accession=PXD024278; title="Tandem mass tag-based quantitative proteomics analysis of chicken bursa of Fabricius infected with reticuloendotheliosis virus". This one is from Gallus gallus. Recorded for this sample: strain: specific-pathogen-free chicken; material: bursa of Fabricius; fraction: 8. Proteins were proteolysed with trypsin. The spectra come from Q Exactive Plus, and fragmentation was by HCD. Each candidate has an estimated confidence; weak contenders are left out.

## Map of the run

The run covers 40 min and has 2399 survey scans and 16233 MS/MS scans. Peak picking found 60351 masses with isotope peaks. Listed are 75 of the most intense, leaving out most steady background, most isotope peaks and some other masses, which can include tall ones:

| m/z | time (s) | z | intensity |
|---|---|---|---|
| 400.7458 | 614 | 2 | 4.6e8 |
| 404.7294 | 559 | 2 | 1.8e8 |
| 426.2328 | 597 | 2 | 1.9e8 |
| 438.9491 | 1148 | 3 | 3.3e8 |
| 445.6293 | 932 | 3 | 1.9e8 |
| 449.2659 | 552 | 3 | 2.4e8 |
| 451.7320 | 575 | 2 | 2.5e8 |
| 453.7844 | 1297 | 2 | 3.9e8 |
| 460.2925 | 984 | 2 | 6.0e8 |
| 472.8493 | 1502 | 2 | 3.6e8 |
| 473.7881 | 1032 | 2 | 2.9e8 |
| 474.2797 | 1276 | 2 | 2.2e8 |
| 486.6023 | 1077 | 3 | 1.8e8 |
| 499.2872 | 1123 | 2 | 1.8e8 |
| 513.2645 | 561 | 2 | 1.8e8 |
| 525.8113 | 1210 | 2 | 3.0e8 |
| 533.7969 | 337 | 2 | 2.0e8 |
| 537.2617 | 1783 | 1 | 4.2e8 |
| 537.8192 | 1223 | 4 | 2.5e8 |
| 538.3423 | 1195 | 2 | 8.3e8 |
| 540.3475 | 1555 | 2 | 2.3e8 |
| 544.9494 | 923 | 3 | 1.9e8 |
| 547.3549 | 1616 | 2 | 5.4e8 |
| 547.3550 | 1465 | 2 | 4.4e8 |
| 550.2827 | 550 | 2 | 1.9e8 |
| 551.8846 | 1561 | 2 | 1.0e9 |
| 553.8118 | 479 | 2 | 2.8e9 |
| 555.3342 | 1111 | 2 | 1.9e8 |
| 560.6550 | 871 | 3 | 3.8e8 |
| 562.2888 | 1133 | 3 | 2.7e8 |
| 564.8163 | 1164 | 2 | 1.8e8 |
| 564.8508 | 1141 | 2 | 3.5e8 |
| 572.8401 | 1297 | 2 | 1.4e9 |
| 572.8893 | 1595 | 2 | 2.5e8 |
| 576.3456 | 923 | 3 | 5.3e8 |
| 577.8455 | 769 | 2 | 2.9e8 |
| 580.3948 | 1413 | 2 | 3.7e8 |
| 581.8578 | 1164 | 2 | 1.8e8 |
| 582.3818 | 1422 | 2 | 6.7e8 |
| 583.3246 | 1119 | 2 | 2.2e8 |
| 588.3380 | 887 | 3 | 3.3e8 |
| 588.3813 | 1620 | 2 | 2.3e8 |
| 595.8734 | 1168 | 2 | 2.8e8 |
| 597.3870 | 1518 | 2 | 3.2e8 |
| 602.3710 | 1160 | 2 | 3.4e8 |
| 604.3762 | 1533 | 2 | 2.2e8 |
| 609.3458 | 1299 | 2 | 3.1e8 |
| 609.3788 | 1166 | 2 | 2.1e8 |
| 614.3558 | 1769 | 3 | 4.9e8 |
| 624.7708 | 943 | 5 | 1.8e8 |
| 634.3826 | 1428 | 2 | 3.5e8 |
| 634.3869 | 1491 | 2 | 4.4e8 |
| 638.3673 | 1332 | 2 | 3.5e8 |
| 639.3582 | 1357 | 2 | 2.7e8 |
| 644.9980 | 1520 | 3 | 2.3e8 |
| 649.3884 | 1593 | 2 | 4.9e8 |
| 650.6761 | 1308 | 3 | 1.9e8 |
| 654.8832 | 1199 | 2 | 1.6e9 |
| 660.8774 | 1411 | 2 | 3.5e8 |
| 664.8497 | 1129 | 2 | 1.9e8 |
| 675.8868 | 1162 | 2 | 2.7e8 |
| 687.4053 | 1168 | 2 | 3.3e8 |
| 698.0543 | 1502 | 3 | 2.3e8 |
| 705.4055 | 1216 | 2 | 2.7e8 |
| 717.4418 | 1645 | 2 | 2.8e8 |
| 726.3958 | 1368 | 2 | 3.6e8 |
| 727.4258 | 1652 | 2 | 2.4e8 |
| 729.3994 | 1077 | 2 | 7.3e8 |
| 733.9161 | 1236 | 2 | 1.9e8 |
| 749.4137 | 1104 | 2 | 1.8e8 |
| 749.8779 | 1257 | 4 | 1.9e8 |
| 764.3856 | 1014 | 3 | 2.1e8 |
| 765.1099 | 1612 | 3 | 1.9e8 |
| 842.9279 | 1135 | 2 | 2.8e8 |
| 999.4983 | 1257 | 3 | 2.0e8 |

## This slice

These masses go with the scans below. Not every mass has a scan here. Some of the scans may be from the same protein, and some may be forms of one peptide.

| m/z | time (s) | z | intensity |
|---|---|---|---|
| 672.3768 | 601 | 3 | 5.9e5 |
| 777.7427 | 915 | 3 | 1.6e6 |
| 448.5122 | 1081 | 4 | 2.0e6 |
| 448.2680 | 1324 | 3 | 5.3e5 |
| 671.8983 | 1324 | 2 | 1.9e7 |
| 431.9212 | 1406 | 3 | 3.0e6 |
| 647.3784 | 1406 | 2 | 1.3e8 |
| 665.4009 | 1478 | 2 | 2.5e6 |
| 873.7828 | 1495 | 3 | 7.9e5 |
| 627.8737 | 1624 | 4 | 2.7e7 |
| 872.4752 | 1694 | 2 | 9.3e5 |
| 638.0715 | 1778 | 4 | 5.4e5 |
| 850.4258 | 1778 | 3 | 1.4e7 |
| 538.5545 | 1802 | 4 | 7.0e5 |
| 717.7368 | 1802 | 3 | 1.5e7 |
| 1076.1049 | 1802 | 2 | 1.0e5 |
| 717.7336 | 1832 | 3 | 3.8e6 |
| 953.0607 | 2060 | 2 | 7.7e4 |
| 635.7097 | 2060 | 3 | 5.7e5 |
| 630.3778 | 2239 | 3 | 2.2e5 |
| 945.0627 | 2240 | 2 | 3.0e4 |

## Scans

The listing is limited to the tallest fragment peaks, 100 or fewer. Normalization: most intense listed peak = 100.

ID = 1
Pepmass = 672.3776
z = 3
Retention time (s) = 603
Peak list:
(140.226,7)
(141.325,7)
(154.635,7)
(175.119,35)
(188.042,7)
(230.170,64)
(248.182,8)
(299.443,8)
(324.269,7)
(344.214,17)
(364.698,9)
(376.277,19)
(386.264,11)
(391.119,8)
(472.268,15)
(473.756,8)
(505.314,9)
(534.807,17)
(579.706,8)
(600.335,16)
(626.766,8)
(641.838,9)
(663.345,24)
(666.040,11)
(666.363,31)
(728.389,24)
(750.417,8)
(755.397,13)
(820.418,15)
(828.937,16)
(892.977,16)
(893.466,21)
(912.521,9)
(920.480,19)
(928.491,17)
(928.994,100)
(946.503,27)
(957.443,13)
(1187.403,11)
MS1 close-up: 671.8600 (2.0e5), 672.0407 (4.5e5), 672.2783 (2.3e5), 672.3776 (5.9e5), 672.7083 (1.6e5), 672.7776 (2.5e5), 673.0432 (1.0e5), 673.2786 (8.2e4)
Ion assignments: 376.277 (y1 +K[TMT6plex]) | 505.314 (y2 +E) | 946.503 (y6) | 473.756 (y6²⁺) | 344.214 (b1 +[TMT6plex]-N) | 472.268 (b2 +Q) | 600.335 (b3 +Q) | 728.389 (b4 +Q) | 912.521 (b6 +IA) | 534.807 (b7²⁺ +R) | 755.397 (b11²⁺) | 928.491 (y6-H2O) | 666.040 (parent-H2O³⁺) | 666.363 (parent-NH3³⁺) | 230.170 (tag ion)
Sequence: [TMT6plex]-NQQQIARPSQEEK[TMT6plex] isolated at M+1, 99%
Source protein: Nuclear receptor corepressor 1 (NCOR1, A0A8V1AKD2)

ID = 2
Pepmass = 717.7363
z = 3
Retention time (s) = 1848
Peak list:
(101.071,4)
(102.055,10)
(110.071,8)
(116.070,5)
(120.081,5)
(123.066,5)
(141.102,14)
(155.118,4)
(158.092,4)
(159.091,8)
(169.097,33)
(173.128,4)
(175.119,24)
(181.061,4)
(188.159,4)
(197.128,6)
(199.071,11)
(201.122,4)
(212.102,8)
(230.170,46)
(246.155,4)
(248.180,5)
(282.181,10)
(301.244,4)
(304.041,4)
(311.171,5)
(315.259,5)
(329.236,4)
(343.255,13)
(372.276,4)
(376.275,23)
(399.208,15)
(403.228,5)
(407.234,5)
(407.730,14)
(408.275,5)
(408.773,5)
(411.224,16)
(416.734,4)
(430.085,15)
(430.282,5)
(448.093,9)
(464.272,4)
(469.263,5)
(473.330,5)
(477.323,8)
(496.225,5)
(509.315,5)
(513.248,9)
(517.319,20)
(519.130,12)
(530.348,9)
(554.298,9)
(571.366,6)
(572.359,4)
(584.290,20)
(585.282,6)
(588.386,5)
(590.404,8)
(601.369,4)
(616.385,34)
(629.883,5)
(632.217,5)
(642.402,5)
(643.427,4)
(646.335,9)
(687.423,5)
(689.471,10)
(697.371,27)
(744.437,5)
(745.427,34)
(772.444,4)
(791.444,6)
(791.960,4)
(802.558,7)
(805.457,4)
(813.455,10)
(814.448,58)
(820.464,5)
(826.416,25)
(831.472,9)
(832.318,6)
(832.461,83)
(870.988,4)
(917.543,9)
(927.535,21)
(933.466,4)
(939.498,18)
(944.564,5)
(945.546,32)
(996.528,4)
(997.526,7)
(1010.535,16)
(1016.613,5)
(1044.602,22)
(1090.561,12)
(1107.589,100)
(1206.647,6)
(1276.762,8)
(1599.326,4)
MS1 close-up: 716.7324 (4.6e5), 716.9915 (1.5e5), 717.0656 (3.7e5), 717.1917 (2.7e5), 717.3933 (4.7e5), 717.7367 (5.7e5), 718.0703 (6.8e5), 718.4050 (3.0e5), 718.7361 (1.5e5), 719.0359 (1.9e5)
Ion assignments: 175.119 (y1 +R) | 399.208 (y3 +SH) | 513.248 (y4 +N) | 584.290 (y5 +A) | 697.371 (y6 +I) | 826.416 (y7 +E) | 939.498 (y8 +L) | 1010.535 (y9 +A) | 1107.589 (y10 +P) | 554.298 (y10²⁺) | 1206.647 (y11 +V) | 343.255 (b1 +[TMT6plex]-I) | 430.282 (b2 +S) | 517.319 (b3 +S) | 616.385 (b4 +V) | 745.427 (b5 +Q[Deamidated]) | 832.461 (b6 +S) | 945.546 (b7 +I) | 1044.602 (b8 +V) | 158.092 (y1-NH3) | 496.225 (y4-NH3) | 1090.561 (y10-NH3) | 814.448 (b6-H2O) | 927.535 (b7-H2O) | 315.259 (a1) | 917.543 (a7) | 1016.613 (a8) | 141.102 (internal PA-CO) | 169.097 (internal PA) | 173.128 (internal SI-CO) | 197.128 (internal VP) | 201.122 (internal SI) | 282.181 (internal PAL) | 411.224 (internal PALE) | 102.055 (imm. E) | 110.071 (imm. H) | 230.170 (tag ion)
Sequence: [TMT6plex]-ISSVQ[Deamidated]SIVPALEIANSHR, 99%
Source protein: 60 kDa heat shock protein, mitochondrial (HSPD1, Q5ZL72)

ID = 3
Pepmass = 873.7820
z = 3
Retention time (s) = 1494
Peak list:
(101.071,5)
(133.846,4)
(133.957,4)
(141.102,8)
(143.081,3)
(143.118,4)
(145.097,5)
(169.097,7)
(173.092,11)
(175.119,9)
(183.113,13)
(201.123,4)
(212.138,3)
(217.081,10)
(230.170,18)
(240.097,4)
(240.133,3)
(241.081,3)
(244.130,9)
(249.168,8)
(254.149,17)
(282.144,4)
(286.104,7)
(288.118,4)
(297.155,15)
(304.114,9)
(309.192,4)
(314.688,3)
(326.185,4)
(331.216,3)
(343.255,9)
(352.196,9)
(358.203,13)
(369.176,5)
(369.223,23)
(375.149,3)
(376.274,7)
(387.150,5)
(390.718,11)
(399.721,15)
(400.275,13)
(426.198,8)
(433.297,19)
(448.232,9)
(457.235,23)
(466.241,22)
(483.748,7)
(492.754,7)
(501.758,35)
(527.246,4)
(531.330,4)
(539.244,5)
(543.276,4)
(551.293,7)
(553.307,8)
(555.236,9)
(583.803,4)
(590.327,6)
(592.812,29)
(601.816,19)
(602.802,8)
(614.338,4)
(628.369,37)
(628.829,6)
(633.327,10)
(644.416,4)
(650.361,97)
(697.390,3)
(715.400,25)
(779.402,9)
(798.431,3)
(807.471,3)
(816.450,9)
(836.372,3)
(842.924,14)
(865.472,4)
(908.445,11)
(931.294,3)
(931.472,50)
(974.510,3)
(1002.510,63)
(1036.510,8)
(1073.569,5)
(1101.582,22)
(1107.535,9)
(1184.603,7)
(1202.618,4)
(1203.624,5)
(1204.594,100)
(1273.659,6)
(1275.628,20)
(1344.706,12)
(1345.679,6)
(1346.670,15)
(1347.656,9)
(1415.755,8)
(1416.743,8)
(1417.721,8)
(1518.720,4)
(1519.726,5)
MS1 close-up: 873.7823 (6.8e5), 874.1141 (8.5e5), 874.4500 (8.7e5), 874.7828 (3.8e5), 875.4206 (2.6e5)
Ion assignments: 175.119 (y1 +R) | 369.223 (y3 +PP) | 553.307 (y5 +PS) | 650.361 (y6 +P) | 779.402 (y7 +E) | 908.445 (y8 +E) | 1036.510 (y9 +Q) | 1107.535 (y10 +A) | 1204.594 (y11 +P) | 602.802 (y11²⁺) | 1275.628 (y12 +A) | 1346.670 (y13 +A) | 1417.721 (y14 +A) | 343.255 (b1 +[TMT6plex]-L) | 400.275 (b2 +G) | 628.369 (b4 +PM) | 715.400 (b5 +S) | 816.450 (b6 +T) | 931.472 (b7 +D) | 1002.510 (b8 +A) | 1101.582 (b9 +V) | 1202.618 (b10 +T) | 1273.659 (b11 +A) | 1344.706 (b12 +A) | 1415.755 (b13 +A) | 352.196 (y3-NH3) | 633.327 (y6-NH3) | 697.390 (b5-H2O) | 798.431 (b6-H2O) | 1184.603 (b10-H2O) | 974.510 (a8) | 141.102 (internal AP-CO) | 143.081 (internal AA) | 145.097 (internal TA-CO) | 169.097 (internal AP) | 173.092 (internal TA) | 183.113 (internal VT-H2O) | 201.123 (internal VT) | 217.081 (internal TD) | 240.133 (internal AAP) | 244.130 (internal TAA) | 282.144 (internal PPS) | 286.104 (internal STD-H2O) | 288.118 (internal TDA) | 297.155 (internal PAQ) | 304.114 (internal STD) | 375.149 (internal STDA) | 387.150 (internal QEE) | 426.198 (internal PAQE) | 555.236 (internal PAQEE) | 101.071 (imm. Q) | 230.170 (tag ion) | 1203.624 (b10 13C)
Sequence: [TMT6plex]-LGPMSTDAVTAAAPAQEEPPSPPR, 99%
Source protein: Tenascin X B (TNXB, A5HUM6)

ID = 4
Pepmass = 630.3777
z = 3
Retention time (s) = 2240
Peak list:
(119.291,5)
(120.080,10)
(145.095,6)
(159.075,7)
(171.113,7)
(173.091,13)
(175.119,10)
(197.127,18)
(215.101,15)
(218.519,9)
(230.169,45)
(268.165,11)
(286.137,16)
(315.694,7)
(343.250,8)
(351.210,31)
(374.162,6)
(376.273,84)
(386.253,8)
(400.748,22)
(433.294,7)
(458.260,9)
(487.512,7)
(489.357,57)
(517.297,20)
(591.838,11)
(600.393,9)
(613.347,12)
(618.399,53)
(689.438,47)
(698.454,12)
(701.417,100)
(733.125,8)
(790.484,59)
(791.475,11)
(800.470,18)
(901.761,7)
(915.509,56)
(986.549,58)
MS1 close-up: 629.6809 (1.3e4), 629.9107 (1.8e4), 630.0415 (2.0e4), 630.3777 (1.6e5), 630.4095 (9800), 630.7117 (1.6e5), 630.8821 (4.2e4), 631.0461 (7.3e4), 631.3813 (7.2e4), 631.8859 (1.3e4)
Ion assignments: 376.273 (y1 +K[TMT6plex]) | 489.357 (y2 +L) | 618.399 (y3 +E) | 689.438 (y4 +A) | 790.484 (y5 +T) | 386.253 (b2 +[TMT6plex]-GV) | 517.297 (b3 +M) | 701.417 (b5 +LA) | 915.509 (b7 +VD) | 986.549 (b8 +A) | 600.393 (y3-H2O) | 145.095 (internal TA-CO) | 171.113 (internal AV) | 173.091 (internal TA) | 215.101 (internal VD) | 286.137 (internal AVD) | 230.169 (tag ion)
Sequence: [TMT6plex]-GVMLAVDAITAELK[TMT6plex], 99%
Source protein: 60 kDa heat shock protein, mitochondrial (HSPD1, Q5ZL72)

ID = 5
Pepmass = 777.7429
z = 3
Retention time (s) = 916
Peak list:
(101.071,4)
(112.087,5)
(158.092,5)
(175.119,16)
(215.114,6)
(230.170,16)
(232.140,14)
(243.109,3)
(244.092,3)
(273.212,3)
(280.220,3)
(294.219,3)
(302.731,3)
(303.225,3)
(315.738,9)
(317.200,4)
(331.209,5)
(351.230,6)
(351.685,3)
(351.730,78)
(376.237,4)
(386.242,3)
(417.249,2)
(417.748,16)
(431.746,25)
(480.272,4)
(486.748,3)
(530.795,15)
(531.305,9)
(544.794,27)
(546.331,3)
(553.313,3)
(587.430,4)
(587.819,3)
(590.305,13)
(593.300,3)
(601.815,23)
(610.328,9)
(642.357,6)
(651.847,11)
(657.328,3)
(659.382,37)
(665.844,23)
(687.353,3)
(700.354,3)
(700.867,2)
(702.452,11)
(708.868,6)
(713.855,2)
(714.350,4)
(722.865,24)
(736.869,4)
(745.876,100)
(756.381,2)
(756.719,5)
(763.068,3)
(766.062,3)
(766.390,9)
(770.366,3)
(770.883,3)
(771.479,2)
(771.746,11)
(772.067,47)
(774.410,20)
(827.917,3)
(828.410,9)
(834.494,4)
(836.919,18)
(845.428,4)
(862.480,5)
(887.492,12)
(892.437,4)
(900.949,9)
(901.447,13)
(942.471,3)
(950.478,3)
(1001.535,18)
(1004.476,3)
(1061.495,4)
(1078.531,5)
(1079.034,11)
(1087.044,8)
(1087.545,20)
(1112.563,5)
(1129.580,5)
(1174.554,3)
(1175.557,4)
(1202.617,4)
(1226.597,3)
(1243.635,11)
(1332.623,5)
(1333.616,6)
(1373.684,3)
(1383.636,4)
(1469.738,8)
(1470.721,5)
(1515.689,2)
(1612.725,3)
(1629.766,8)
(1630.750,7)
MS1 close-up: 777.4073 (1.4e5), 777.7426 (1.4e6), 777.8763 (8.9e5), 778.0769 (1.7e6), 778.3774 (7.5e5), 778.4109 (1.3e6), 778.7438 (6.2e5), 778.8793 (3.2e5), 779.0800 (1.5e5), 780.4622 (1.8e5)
Ion assignments: 175.119 (y1 +R) | 232.140 (y2 +G) | 331.209 (y3 +V) | 659.382 (y6 +QVT) | 774.410 (y7 +D) | 887.492 (y8 +L) | 1001.535 (y9 +N) | 1243.635 (y11 +NQ) | 1469.738 (y13 +PE) | 1629.766 (y14 +C[Carbamidomethyl]) | 587.430 (b1 +[TMT6plex]-K[TMT6plex]) | 294.219 (b1²⁺) | 702.452 (b2 +D) | 351.730 (b2²⁺) | 862.480 (b3 +C[Carbamidomethyl]) | 431.746 (b3²⁺) | 480.272 (b4²⁺ +P) | 544.794 (b5²⁺ +E) | 1202.617 (b6 +N) | 601.815 (b6²⁺) | 665.844 (b7²⁺ +Q) | 722.865 (b8²⁺ +N) | 836.919 (b10²⁺ +LD) | 900.949 (b11²⁺ +Q) | 950.478 (b12²⁺ +V) | 158.092 (y1-NH3) | 215.114 (y2-NH3) | 642.357 (y6-NH3) | 1112.563 (y10-NH3) | 1612.725 (y14-NH3) | 593.300 (b6-NH3²⁺) | 657.328 (b7-NH3²⁺) | 713.855 (b8-H2O²⁺) | 714.350 (b8-NH3²⁺) | 827.917 (b10-H2O²⁺) | 828.410 (b10-NH3²⁺) | 892.437 (b11-NH3²⁺) | 834.494 (a3) | 772.067 (parent-NH3³⁺) | 243.109 (internal NQ) | 244.092 (internal EN) | 101.071 (imm. Q) | 112.087 (imm. R-NH3) | 230.170 (tag ion) | 901.447 (b11²⁺ 13C)
Sequence: [TMT6plex]-K[TMT6plex]DC[Carbamidomethyl]PENQNLDQVTVGR, 99%
Source protein: Zinc finger CCHC domain-containing protein 9 (ZCCHC9, E1BZR6)

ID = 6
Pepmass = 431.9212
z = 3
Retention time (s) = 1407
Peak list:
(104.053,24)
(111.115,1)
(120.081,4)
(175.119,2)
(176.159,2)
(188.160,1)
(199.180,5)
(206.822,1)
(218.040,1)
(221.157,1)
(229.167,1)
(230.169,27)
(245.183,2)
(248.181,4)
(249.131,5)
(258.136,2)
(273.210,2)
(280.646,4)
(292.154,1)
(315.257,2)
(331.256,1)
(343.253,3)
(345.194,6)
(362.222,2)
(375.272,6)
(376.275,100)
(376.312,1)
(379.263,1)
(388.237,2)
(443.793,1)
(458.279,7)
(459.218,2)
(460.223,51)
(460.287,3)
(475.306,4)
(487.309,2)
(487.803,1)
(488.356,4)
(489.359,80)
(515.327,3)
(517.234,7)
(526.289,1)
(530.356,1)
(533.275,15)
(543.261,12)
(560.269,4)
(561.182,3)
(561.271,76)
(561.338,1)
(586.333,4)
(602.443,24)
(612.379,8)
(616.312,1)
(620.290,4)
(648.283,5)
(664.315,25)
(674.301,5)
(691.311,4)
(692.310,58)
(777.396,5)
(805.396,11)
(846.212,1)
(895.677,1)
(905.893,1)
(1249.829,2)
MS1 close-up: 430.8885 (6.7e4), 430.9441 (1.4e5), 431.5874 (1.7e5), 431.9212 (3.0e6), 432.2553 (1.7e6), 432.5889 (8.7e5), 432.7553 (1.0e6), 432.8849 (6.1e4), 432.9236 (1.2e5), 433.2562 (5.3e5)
Ion assignments: 376.275 (y1 +K[TMT6plex]) | 489.359 (y2 +L) | 245.183 (y2²⁺) | 602.443 (y3 +L) | 345.194 (b1 +[TMT6plex]-D) | 460.223 (b2 +D) | 561.271 (b3 +T) | 692.310 (b4 +M) | 805.396 (b5 +L) | 543.261 (b3-H2O) | 674.301 (b4-H2O) | 533.275 (a3) | 664.315 (a4) | 777.396 (a5) | 104.053 (imm. M) | 230.169 (tag ion)
Sequence: [TMT6plex]-DDTMLLK[TMT6plex], 99%
Source protein: 60 kDa heat shock protein, mitochondrial (HSPD1, Q5ZL72)

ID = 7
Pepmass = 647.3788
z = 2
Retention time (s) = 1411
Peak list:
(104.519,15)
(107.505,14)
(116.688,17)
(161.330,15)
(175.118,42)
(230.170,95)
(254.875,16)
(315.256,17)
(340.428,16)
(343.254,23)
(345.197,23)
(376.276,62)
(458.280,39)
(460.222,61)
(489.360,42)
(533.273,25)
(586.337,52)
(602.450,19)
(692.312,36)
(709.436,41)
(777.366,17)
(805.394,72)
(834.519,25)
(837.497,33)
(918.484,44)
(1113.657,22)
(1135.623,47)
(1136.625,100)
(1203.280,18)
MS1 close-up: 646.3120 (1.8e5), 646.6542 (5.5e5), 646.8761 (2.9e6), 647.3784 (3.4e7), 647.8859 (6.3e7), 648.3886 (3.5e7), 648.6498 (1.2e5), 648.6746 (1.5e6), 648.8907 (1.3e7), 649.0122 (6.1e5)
The same neutral mass as scan 6, in a different charge state and at about the same time. The peaks in common include that scan's b1, b2, b4, b5, y1, y2 and y3.
Ion assignments: 376.276 (y1 +K[TMT6plex]) | 489.360 (y2 +L) | 602.450 (y3 +L) | 834.519 (y5 +TM) | 345.197 (b1 +[TMT6plex]-D) | 460.222 (b2 +D) | 692.312 (b4 +TM) | 805.394 (b5 +L) | 918.484 (b6 +L) | 533.273 (a3) | 230.170 (tag ion)
Sequence: [TMT6plex]-DDTMLLK[TMT6plex], 98%
Source protein: 60 kDa heat shock protein, mitochondrial (HSPD1, Q5ZL72)

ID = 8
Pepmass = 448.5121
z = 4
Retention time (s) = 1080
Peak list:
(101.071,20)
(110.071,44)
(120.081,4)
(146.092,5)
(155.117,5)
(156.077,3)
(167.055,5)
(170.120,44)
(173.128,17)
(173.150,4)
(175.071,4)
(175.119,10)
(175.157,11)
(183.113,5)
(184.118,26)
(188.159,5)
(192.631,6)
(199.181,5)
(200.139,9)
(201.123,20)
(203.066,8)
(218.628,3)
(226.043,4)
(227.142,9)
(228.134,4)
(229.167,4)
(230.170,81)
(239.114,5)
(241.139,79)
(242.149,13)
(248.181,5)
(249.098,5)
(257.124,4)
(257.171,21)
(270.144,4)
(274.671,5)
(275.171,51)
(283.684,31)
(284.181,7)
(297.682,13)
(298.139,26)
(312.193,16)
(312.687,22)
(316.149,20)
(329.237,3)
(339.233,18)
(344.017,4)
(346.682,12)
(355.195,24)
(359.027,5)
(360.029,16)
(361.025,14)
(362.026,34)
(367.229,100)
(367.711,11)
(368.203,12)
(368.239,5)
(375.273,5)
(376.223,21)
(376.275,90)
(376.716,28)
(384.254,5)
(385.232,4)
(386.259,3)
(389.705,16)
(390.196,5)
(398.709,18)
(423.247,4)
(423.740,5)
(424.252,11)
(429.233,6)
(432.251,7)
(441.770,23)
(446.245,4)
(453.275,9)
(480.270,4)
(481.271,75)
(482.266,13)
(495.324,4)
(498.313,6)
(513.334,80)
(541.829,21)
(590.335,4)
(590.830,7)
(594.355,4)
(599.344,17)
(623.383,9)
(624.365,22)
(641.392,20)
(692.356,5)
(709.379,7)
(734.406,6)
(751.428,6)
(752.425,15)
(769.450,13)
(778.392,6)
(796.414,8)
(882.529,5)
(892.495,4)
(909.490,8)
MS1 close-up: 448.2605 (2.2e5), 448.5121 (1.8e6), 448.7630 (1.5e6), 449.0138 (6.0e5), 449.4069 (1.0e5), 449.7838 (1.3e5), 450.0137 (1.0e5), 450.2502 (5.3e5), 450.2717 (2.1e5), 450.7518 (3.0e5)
Ion assignments: 376.275 (y1 +K[TMT6plex]) | 513.334 (y2 +H) | 257.171 (y2²⁺) | 641.392 (y3 +Q) | 769.450 (y4 +Q) | 385.232 (y4²⁺) | 882.529 (y5 +L) | 441.770 (y5²⁺) | 498.313 (y6²⁺ +L) | 541.829 (y7²⁺ +S) | 599.344 (y8²⁺ +D) | 367.229 (b1 +[TMT6plex]-H) | 184.118 (b1²⁺) | 481.271 (b2 +N) | 241.139 (b2²⁺) | 594.355 (b3 +L) | 297.682 (b3²⁺) | 709.379 (b4 +D) | 355.195 (b4²⁺) | 796.414 (b5 +S) | 398.709 (b5²⁺) | 909.490 (b6 +L) | 495.324 (y2-H2O) | 623.383 (y3-H2O) | 624.365 (y3-NH3) | 312.687 (y3-NH3²⁺) | 752.425 (y4-NH3) | 376.716 (y4-NH3²⁺) | 590.335 (y8-H2O²⁺) | 590.830 (y8-NH3²⁺) | 692.356 (b4-NH3) | 346.682 (b4-NH3²⁺) | 389.705 (b5-H2O²⁺) | 390.196 (b5-NH3²⁺) | 446.245 (b6-H2O²⁺) | 339.233 (a1) | 453.275 (a2) | 173.128 (internal SL-CO) | 175.071 (internal DS-CO) | 183.113 (internal SL-H2O) | 200.139 (internal NL-CO) | 201.123 (internal SL) | 203.066 (internal DS) | 228.134 (internal NL) | 242.149 (internal LQ) | 257.124 (internal QQ) | 298.139 (internal LDS-H2O) | 316.149 (internal LDS) | 429.233 (internal LDSL) | 101.071 (imm. Q) | 110.071 (imm. H) | 230.170 (tag ion)
Sequence: [TMT6plex]-HNLDSLLQQHK[TMT6plex], 99%
Source protein: Nuclear receptor corepressor 1 (NCOR1, A0A8V1AKD2)

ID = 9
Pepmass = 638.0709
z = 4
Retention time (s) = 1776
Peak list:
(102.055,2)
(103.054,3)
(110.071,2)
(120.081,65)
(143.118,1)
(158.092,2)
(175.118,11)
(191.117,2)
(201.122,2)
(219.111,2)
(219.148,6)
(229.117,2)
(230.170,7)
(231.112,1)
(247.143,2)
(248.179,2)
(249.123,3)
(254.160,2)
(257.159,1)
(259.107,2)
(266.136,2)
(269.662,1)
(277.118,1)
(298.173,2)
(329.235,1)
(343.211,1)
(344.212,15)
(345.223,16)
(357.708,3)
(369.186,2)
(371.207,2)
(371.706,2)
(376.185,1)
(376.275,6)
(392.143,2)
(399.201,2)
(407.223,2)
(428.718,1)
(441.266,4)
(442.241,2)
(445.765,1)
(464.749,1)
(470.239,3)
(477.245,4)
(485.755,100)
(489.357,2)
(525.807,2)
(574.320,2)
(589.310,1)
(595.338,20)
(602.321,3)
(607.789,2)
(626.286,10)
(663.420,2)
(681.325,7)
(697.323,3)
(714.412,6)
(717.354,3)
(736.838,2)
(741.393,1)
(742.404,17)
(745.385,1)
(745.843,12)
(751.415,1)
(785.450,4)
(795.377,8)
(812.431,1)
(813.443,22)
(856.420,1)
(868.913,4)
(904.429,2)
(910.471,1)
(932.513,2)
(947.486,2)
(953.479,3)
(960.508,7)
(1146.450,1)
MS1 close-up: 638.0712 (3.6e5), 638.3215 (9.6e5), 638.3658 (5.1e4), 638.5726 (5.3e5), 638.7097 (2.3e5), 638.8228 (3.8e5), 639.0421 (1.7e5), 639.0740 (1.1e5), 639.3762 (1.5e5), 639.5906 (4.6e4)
Ion assignments: 175.118 (y1 +R) | 345.223 (y3 +AV) | 602.321 (y6 +AAD) | 717.354 (y7 +D) | 485.755 (y9²⁺ +PR) | 607.789 (y11²⁺ +ED) | 681.325 (y12²⁺ +F) | 745.843 (y13²⁺ +E) | 795.377 (y14²⁺ +V) | 868.913 (y15²⁺ +F) | 904.429 (y16²⁺ +A) | 344.212 (b1 +[TMT6plex]-N) | 441.266 (b2 +P) | 595.338 (b4 +PG) | 742.404 (b5 +F) | 813.443 (b6 +A) | 960.508 (b7 +F) | 158.092 (y1-NH3) | 257.159 (y2-NH3) | 442.241 (y4-H2O) | 856.420 (y8-NH3) | 428.718 (y8-NH3²⁺) | 953.479 (y9-NH3) | 477.245 (y9-NH3²⁺) | 736.838 (y13-H2O²⁺) | 714.412 (a5) | 785.450 (a6) | 932.513 (a7) | 191.117 (internal FA-CO) | 201.122 (internal VE-CO) | 219.111 (internal FA) | 219.148 (internal FV-CO) | 229.117 (internal VE) | 247.143 (internal FV) | 249.123 (internal EF-CO) | 254.160 (internal PR) | 259.107 (internal EF-H2O) | 277.118 (internal EF) | 369.186 (internal DPR) | 376.185 (internal FVE) | 392.143 (internal FED) | 399.201 (internal PPGF) | 470.239 (internal PPGFA) | 626.286 (internal PRDAAD) | 102.055 (imm. E) | 120.081 (imm. F) | 230.170 (tag ion)
Sequence: [TMT6plex]-NPPGFAFVEFEDPRDAADAVR, 99%
Source protein: Serine/arginine-rich splicing factor 3 (SRSF3, E1C8Y9)

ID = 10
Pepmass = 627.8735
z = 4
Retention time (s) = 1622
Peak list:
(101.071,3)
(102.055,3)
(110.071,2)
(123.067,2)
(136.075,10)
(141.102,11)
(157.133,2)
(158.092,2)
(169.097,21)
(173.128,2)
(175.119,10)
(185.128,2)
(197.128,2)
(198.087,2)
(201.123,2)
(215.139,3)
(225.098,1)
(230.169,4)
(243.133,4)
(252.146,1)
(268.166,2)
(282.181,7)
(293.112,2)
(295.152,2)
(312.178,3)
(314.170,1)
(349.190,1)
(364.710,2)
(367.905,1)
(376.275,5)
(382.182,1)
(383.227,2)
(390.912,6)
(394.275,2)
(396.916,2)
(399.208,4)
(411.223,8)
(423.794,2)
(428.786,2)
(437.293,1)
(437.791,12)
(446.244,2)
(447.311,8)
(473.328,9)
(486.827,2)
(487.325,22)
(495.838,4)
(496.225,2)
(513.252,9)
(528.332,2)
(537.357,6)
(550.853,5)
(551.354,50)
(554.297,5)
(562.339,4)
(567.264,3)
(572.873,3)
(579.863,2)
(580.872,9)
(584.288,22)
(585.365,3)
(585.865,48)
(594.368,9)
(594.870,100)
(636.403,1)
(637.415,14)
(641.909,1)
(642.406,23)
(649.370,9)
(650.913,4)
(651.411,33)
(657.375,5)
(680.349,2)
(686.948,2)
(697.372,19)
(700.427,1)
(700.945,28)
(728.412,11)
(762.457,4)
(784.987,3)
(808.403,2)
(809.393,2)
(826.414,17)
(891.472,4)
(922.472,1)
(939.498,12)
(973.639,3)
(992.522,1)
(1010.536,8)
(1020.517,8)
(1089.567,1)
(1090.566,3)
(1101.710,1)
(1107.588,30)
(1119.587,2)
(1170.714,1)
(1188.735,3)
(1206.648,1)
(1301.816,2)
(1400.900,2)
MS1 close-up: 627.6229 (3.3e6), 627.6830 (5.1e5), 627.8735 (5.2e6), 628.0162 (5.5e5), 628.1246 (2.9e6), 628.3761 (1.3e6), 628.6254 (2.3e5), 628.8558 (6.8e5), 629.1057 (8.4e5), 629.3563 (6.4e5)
Ion assignments: 175.119 (y1 +R) | 312.178 (y2 +H) | 399.208 (y3 +S) | 513.252 (y4 +N) | 584.288 (y5 +A) | 697.372 (y6 +I) | 349.190 (y6²⁺) | 826.414 (y7 +E) | 939.498 (y8 +L) | 1010.536 (y9 +A) | 1107.588 (y10 +P) | 554.297 (y10²⁺) | 1206.648 (y11 +V) | 394.275 (b3²⁺ +[TMT6plex]-K[TMT6plex]IS) | 437.791 (b4²⁺ +S) | 973.639 (b5 +V) | 487.325 (b5²⁺) | 1101.710 (b6 +Q) | 551.354 (b6²⁺) | 1188.735 (b7 +S) | 594.870 (b7²⁺) | 1301.816 (b8 +I) | 651.411 (b8²⁺) | 700.945 (b9²⁺ +V) | 784.987 (b11²⁺ +PA) | 158.092 (y1-NH3) | 295.152 (y2-NH3) | 382.182 (y3-NH3) | 496.225 (y4-NH3) | 567.264 (y5-NH3) | 680.349 (y6-NH3) | 808.403 (y7-H2O) | 809.393 (y7-NH3) | 922.472 (y8-NH3) | 992.522 (y9-H2O) | 1090.566 (y10-NH3) | 428.786 (b4-H2O²⁺) | 1170.714 (b7-H2O) | 585.865 (b7-H2O²⁺) | 642.406 (b8-H2O²⁺) | 141.102 (internal PA-CO) | 157.133 (internal AL-CO) | 169.097 (internal PA) | 173.128 (internal IS-CO) | 185.128 (internal AL) | 197.128 (internal VP) | 201.123 (internal IS) | 215.139 (internal LE-CO) | 225.098 (internal SH) | 243.133 (internal LE) | 268.166 (internal VPA) | 282.181 (internal PAL) | 314.170 (internal ALE) | 411.223 (internal PALE) | 101.071 (imm. Q) | 102.055 (imm. E) | 110.071 (imm. H) | 230.169 (tag ion)
Sequence: [TMT6plex]-K[TMT6plex]ISSVQSIVPALEIANSHR isolated at M+1, 99%
Source protein: 60 kDa heat shock protein, mitochondrial (HSPD1, Q5ZL72)

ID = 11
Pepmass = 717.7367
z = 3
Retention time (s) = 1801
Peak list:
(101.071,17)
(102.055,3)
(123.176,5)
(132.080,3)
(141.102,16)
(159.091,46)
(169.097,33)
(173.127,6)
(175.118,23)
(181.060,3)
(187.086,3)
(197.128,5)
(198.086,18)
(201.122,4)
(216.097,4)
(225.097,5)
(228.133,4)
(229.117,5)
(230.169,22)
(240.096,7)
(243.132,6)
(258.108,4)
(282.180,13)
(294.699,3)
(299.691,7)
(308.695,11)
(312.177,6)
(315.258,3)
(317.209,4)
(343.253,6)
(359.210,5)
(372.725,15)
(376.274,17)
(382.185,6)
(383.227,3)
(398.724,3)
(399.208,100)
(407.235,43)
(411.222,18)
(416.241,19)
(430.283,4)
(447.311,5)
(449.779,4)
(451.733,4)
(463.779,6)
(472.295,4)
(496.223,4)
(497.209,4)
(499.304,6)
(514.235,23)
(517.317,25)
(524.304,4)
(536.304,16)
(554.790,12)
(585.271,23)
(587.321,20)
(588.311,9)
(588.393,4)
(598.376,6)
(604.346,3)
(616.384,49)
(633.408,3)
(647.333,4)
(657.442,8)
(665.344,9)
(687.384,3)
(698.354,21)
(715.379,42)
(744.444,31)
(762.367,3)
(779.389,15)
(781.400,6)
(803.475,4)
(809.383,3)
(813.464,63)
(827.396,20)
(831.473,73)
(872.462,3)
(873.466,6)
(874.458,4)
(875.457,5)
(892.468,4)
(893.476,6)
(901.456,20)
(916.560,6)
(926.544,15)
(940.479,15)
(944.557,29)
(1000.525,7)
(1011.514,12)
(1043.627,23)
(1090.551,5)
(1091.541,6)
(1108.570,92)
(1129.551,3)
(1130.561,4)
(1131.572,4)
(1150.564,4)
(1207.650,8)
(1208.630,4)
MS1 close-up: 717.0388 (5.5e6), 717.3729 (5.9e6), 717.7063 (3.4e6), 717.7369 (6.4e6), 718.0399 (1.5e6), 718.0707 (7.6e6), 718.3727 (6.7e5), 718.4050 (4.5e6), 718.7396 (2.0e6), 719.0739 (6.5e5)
The same precursor as scan 2. A modification may sit on another residue here, which would move the fragments between the two sites. Shared peaks include that scan's b1, b2, b3, b4, y1 and y3.
Ion assignments: 175.118 (y1 +R) | 312.177 (y2 +H) | 399.208 (y3 +S) | 514.235 (y4 +N[Deamidated]) | 585.271 (y5 +A) | 698.354 (y6 +I) | 827.396 (y7 +E) | 940.479 (y8 +L) | 1011.514 (y9 +A) | 1108.570 (y10 +P) | 554.790 (y10²⁺) | 343.253 (b1 +[TMT6plex]-I) | 430.283 (b2 +S) | 517.317 (b3 +S) | 616.384 (b4 +V) | 744.444 (b5 +Q) | 831.473 (b6 +S) | 944.557 (b7 +I) | 1043.627 (b8 +V) | 382.185 (y3-NH3) | 496.223 (y4-H2O) | 497.209 (y4-NH3) | 809.383 (y7-H2O) | 1090.551 (y10-H2O) | 1091.541 (y10-NH3) | 499.304 (b3-H2O) | 598.376 (b4-H2O) | 813.464 (b6-H2O) | 926.544 (b7-H2O) | 315.258 (a1) | 588.393 (a4) | 803.475 (a6) | 916.560 (a7) | 141.102 (internal PA-CO) | 169.097 (internal PA) | 173.127 (internal SI-CO) | 197.128 (internal VP) | 198.086 (internal QS-H2O) | 201.122 (internal SI) | 216.097 (internal QS) | 225.097 (internal SH) | 228.133 (internal VQ) | 243.132 (internal LE) | 282.180 (internal PAL) | 411.222 (internal PALE) | 524.304 (internal PALEI) | 101.071 (imm. Q) | 102.055 (imm. E) | 230.169 (tag ion)
Sequence: [TMT6plex]-ISSVQSIVPALEIAN[Deamidated]SHR, 99%
Source protein: 60 kDa heat shock protein, mitochondrial (HSPD1, Q5ZL72)

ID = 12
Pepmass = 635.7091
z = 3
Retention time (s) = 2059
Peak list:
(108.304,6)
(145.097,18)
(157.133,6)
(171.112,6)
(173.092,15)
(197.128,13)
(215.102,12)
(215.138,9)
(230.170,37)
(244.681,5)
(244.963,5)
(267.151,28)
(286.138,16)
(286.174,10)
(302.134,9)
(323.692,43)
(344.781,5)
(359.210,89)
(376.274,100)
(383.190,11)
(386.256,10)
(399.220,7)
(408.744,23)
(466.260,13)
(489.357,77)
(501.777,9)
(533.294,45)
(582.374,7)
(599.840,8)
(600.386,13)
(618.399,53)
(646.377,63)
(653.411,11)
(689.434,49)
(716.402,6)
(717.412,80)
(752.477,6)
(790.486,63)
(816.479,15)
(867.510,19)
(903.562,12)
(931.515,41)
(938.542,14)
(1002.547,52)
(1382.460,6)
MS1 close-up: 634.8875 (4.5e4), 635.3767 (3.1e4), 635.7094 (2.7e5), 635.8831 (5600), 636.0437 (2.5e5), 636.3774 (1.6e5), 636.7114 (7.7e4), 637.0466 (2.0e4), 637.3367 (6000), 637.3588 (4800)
Against scan 4, this peptide measures about 15.99 Da heavier. Recurring here: that scan's b2, y1, y2, y3, y4 and y5. Shifted by that mass: scan 4's b3 to 533.294, b5 to 717.412, b7 to 931.515, b8 to 1002.547.
Ion assignments: 376.274 (y1 +K[TMT6plex]) | 489.357 (y2 +L) | 618.399 (y3 +E) | 689.434 (y4 +A) | 790.486 (y5 +T) | 903.562 (y6 +I) | 386.256 (b2 +[TMT6plex]-GV) | 533.294 (b3 +M[Oxidation]) | 646.377 (b4 +L) | 717.412 (b5 +A) | 816.479 (b6 +V) | 931.515 (b7 +D) | 1002.547 (b8 +A) | 600.386 (y3-H2O) | 582.374 (b4-CH4SO) | 653.411 (b5-CH4SO) | 752.477 (b6-CH4SO) | 867.510 (b7-CH4SO) | 938.542 (b8-CH4SO) | 145.097 (internal TA-CO) | 171.112 (internal AV) | 173.092 (internal TA) | 197.128 (internal IT-H2O) | 215.102 (internal VD) | 215.138 (internal IT) | 286.138 (internal AVD) | 286.174 (internal AIT) | 302.134 (internal TAE) | 399.220 (internal LAVD) | 230.170 (tag ion)
Sequence: [TMT6plex]-GVM[Oxidation]LAVDAITAELK[TMT6plex], 99%
Source protein: 60 kDa heat shock protein, mitochondrial (HSPD1, Q5ZL72)

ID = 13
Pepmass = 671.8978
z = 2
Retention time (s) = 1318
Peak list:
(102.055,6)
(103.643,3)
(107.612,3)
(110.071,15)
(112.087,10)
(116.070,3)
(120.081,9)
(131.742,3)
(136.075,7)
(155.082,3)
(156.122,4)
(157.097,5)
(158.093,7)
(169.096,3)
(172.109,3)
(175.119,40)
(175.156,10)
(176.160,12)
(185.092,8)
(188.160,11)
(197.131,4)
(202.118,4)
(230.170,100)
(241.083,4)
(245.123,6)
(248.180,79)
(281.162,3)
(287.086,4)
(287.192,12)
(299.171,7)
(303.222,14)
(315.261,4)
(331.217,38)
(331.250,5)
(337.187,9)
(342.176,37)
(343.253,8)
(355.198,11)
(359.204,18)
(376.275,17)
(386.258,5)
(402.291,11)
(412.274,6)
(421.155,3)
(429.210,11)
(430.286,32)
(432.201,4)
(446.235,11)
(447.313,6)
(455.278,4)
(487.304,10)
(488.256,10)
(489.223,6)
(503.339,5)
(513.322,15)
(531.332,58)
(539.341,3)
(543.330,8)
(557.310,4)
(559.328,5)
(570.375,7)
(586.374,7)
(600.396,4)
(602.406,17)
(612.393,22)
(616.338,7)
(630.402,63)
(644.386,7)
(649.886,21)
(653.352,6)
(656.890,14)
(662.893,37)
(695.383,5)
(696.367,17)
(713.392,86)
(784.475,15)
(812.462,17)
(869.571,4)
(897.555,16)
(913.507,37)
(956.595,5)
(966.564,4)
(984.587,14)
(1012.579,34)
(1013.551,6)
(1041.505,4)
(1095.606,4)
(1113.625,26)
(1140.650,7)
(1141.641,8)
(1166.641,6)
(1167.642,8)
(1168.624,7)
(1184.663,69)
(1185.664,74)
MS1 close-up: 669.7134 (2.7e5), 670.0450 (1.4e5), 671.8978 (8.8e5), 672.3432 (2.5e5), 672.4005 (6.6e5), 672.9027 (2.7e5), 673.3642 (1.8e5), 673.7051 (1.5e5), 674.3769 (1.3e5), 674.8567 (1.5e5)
Ion assignments: 175.119 (y1 +R) | 359.204 (y3 +PS) | 446.235 (y4 +S) | 616.338 (y6 +GL) | 713.392 (y7 +P) | 812.462 (y8 +V) | 913.507 (y9 +T) | 1012.579 (y10 +V) | 331.217 (b1 +[TMT6plex]-T) | 430.286 (b2 +V) | 531.332 (b3 +T) | 630.402 (b4 +V) | 784.475 (b6 +PG) | 897.555 (b7 +L) | 984.587 (b8 +S) | 158.093 (y1-NH3) | 245.123 (y2-NH3) | 342.176 (y3-NH3) | 429.210 (y4-NH3) | 695.383 (y7-H2O) | 696.367 (y7-NH3) | 412.274 (b2-H2O) | 513.322 (b3-H2O) | 612.393 (b4-H2O) | 303.222 (a1) | 402.291 (a2) | 503.339 (a3) | 602.406 (a4) | 869.571 (a7) | 956.595 (a8) | 662.893 (parent-H2O²⁺) | 155.082 (internal PG) | 157.097 (internal SP-CO) | 185.092 (internal SP) | 355.198 (internal TVPG) | 112.087 (imm. R-NH3) | 230.170 (tag ion)
Sequence: [TMT6plex]-TVTVPGLSPSR, 99%
Source protein: Tenascin X B (TNXB, A5HUM6)

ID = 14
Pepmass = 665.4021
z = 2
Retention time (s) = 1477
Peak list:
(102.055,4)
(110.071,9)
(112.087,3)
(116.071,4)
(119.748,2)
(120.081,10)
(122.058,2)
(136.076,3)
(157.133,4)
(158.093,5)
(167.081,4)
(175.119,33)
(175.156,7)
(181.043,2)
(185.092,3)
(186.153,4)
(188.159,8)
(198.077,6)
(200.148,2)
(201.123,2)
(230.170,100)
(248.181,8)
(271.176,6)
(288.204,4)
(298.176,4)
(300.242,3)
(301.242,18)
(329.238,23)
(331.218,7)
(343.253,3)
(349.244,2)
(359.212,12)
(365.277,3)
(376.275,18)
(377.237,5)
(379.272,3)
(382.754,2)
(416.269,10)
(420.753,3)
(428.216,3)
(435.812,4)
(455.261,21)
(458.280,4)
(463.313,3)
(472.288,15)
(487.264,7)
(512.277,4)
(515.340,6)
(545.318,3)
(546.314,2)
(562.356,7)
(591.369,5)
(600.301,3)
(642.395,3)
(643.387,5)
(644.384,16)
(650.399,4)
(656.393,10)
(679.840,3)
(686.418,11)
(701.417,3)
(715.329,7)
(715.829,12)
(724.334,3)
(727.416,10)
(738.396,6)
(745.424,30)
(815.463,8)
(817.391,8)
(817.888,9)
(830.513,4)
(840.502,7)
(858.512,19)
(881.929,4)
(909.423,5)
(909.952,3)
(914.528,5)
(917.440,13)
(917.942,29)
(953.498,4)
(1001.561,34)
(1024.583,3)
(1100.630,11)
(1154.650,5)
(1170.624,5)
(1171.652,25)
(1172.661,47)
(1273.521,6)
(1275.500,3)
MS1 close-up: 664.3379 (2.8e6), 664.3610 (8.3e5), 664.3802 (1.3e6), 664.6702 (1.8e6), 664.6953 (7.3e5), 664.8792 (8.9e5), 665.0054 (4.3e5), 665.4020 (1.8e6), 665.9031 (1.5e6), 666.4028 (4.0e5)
Ion assignments: 175.119 (y1 +R) | 288.204 (y2 +L) | 472.288 (y4 +PS) | 686.418 (y6 +TI) | 815.463 (y7 +E) | 914.528 (y8 +V) | 1001.561 (y9 +S) | 329.238 (b1 +[TMT6plex]-V) | 416.269 (b2 +S) | 515.340 (b3 +V) | 644.384 (b4 +E) | 745.424 (b5 +T) | 858.512 (b6 +I) | 158.093 (y1-NH3) | 271.176 (y2-NH3) | 455.261 (y4-NH3) | 727.416 (b5-H2O) | 840.502 (b6-H2O) | 1024.583 (b8-H2O) | 301.242 (a1) | 830.513 (a6) | 656.393 (parent-H2O²⁺) | 298.176 (internal IPS) | 102.055 (imm. E) | 112.087 (imm. R-NH3) | 230.170 (tag ion)
Sequence: [TMT6plex]-VSVETIPSLR, 99%
Source protein: Nuclear receptor corepressor 1 (NCOR1, A0A8V1AKD2)

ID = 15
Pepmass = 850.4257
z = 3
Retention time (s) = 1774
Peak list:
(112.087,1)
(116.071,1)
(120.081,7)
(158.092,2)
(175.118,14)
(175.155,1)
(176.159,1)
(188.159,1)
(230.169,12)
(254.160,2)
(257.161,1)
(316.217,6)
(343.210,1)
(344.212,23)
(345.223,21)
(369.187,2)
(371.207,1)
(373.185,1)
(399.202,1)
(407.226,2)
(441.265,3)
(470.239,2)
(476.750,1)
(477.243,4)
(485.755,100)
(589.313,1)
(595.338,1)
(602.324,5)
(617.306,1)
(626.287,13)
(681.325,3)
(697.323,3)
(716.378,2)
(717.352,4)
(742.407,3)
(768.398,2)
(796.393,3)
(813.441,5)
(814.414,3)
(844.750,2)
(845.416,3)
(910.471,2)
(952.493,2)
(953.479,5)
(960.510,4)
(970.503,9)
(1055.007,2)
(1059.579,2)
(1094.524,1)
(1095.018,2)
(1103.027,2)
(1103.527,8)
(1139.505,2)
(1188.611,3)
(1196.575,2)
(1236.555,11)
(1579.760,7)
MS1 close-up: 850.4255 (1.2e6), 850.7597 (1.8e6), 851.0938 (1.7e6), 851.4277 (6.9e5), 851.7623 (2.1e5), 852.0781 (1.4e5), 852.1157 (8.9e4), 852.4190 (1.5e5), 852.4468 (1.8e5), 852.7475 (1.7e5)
Same neutral mass as scan 9, in a different charge state and at about the same time. The peaks in common include scan 9's b6, b7, y1, y3, y6, y7, y9²⁺ and y12²⁺.
Ion assignments: 175.118 (y1 +R) | 345.223 (y3 +AV) | 602.324 (y6 +AAD) | 717.352 (y7 +D) | 970.503 (y9 +PR) | 485.755 (y9²⁺) | 681.325 (y12²⁺ +FED) | 1055.007 (y19²⁺) | 1103.527 (y20²⁺ +P) | 344.212 (b1 +[TMT6plex]-N) | 441.265 (b2 +P) | 595.338 (b4 +PG) | 742.407 (b5 +F) | 813.441 (b6 +A) | 960.510 (b7 +F) | 1059.579 (b8 +V) | 1188.611 (b9 +E) | 1579.760 (b12 +FED) | 1103.027 (b18²⁺) | 158.092 (y1-NH3) | 257.161 (y2-NH3) | 952.493 (y9-H2O) | 953.479 (y9-NH3) | 476.750 (y9-H2O²⁺) | 477.243 (y9-NH3²⁺) | 1095.018 (y20-NH3²⁺) | 316.217 (a1) | 844.750 (parent-NH3³⁺) | 254.160 (internal PR) | 369.187 (internal DPR) | 373.185 (internal PGFA) | 399.202 (internal PPGF) | 470.239 (internal PPGFA) | 617.306 (internal PPGFAF) | 626.287 (internal PRDAAD) | 112.087 (imm. R-NH3) | 120.081 (imm. F) | 230.169 (tag ion)
Sequence: [TMT6plex]-NPPGFAFVEFEDPRDAADAVR, 99%
Source protein: Serine/arginine-rich splicing factor 3 (SRSF3, E1C8Y9)

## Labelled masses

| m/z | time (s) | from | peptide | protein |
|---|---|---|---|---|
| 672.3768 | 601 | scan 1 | [TMT6plex]-NQQQIARPSQEEK[TMT6plex] isolated at M+1 | NCOR1 |
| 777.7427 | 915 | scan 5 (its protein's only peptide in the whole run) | [TMT6plex]-K[TMT6plex]DC[Carbamidomethyl]PENQNLDQVTVGR | ZCCHC9 (rests on one peptide) |
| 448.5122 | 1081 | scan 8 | [TMT6plex]-HNLDSLLQQHK[TMT6plex] | NCOR1 |
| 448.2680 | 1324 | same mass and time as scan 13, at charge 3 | [TMT6plex]-TVTVPGLSPSR | TNXB |
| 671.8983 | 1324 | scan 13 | [TMT6plex]-TVTVPGLSPSR | TNXB |
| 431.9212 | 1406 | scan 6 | [TMT6plex]-DDTMLLK[TMT6plex] | HSPD1 |
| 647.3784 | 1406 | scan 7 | [TMT6plex]-DDTMLLK[TMT6plex] | HSPD1 |
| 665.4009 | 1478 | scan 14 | [TMT6plex]-VSVETIPSLR | NCOR1 |
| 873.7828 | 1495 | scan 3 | [TMT6plex]-LGPMSTDAVTAAAPAQEEPPSPPR | TNXB |
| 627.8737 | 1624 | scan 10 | [TMT6plex]-K[TMT6plex]ISSVQSIVPALEIANSHR isolated at M+1 | HSPD1 |
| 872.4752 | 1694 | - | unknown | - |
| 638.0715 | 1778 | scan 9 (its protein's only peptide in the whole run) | [TMT6plex]-NPPGFAFVEFEDPRDAADAVR | SRSF3 (rests on one peptide) |
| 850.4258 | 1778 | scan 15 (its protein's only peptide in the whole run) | [TMT6plex]-NPPGFAFVEFEDPRDAADAVR | SRSF3 (rests on one peptide) |
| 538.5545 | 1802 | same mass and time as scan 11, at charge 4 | [TMT6plex]-ISSVQSIVPALEIAN[Deamidated]SHR | HSPD1 |
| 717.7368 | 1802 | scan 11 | [TMT6plex]-ISSVQSIVPALEIAN[Deamidated]SHR | HSPD1 |
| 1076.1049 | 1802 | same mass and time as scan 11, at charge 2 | [TMT6plex]-ISSVQSIVPALEIAN[Deamidated]SHR | HSPD1 |
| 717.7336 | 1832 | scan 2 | [TMT6plex]-ISSVQ[Deamidated]SIVPALEIANSHR | HSPD1 |
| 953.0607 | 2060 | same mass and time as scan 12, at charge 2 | [TMT6plex]-GVM[Oxidation]LAVDAITAELK[TMT6plex] | HSPD1 |
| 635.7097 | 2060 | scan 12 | [TMT6plex]-GVM[Oxidation]LAVDAITAELK[TMT6plex] | HSPD1 |
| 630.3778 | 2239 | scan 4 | [TMT6plex]-GVMLAVDAITAELK[TMT6plex] | HSPD1 |
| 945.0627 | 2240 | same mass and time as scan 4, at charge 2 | [TMT6plex]-GVMLAVDAITAELK[TMT6plex] | HSPD1 |

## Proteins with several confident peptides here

- Scans 1, 8 and 14: 3 peptides of Nuclear receptor corepressor 1 (NCOR1, A0A8V1AKD2). These scans cover residues 523-535, 696-706 and 1248-1257 of its 2553 residues.
- Scans 2, 4, 6, 7, 10, 11 and 12: 4 peptides of 60 kDa heat shock protein, mitochondrial (HSPD1, Q5ZL72). These scans cover residues 143-156, 250-268 and 353-359 of its 573 residues.
- Scans 3 and 13: 2 peptides of Tenascin X B (TNXB, A5HUM6). These scans cover residues 604-614 and 1501-1524 of its 2104 residues.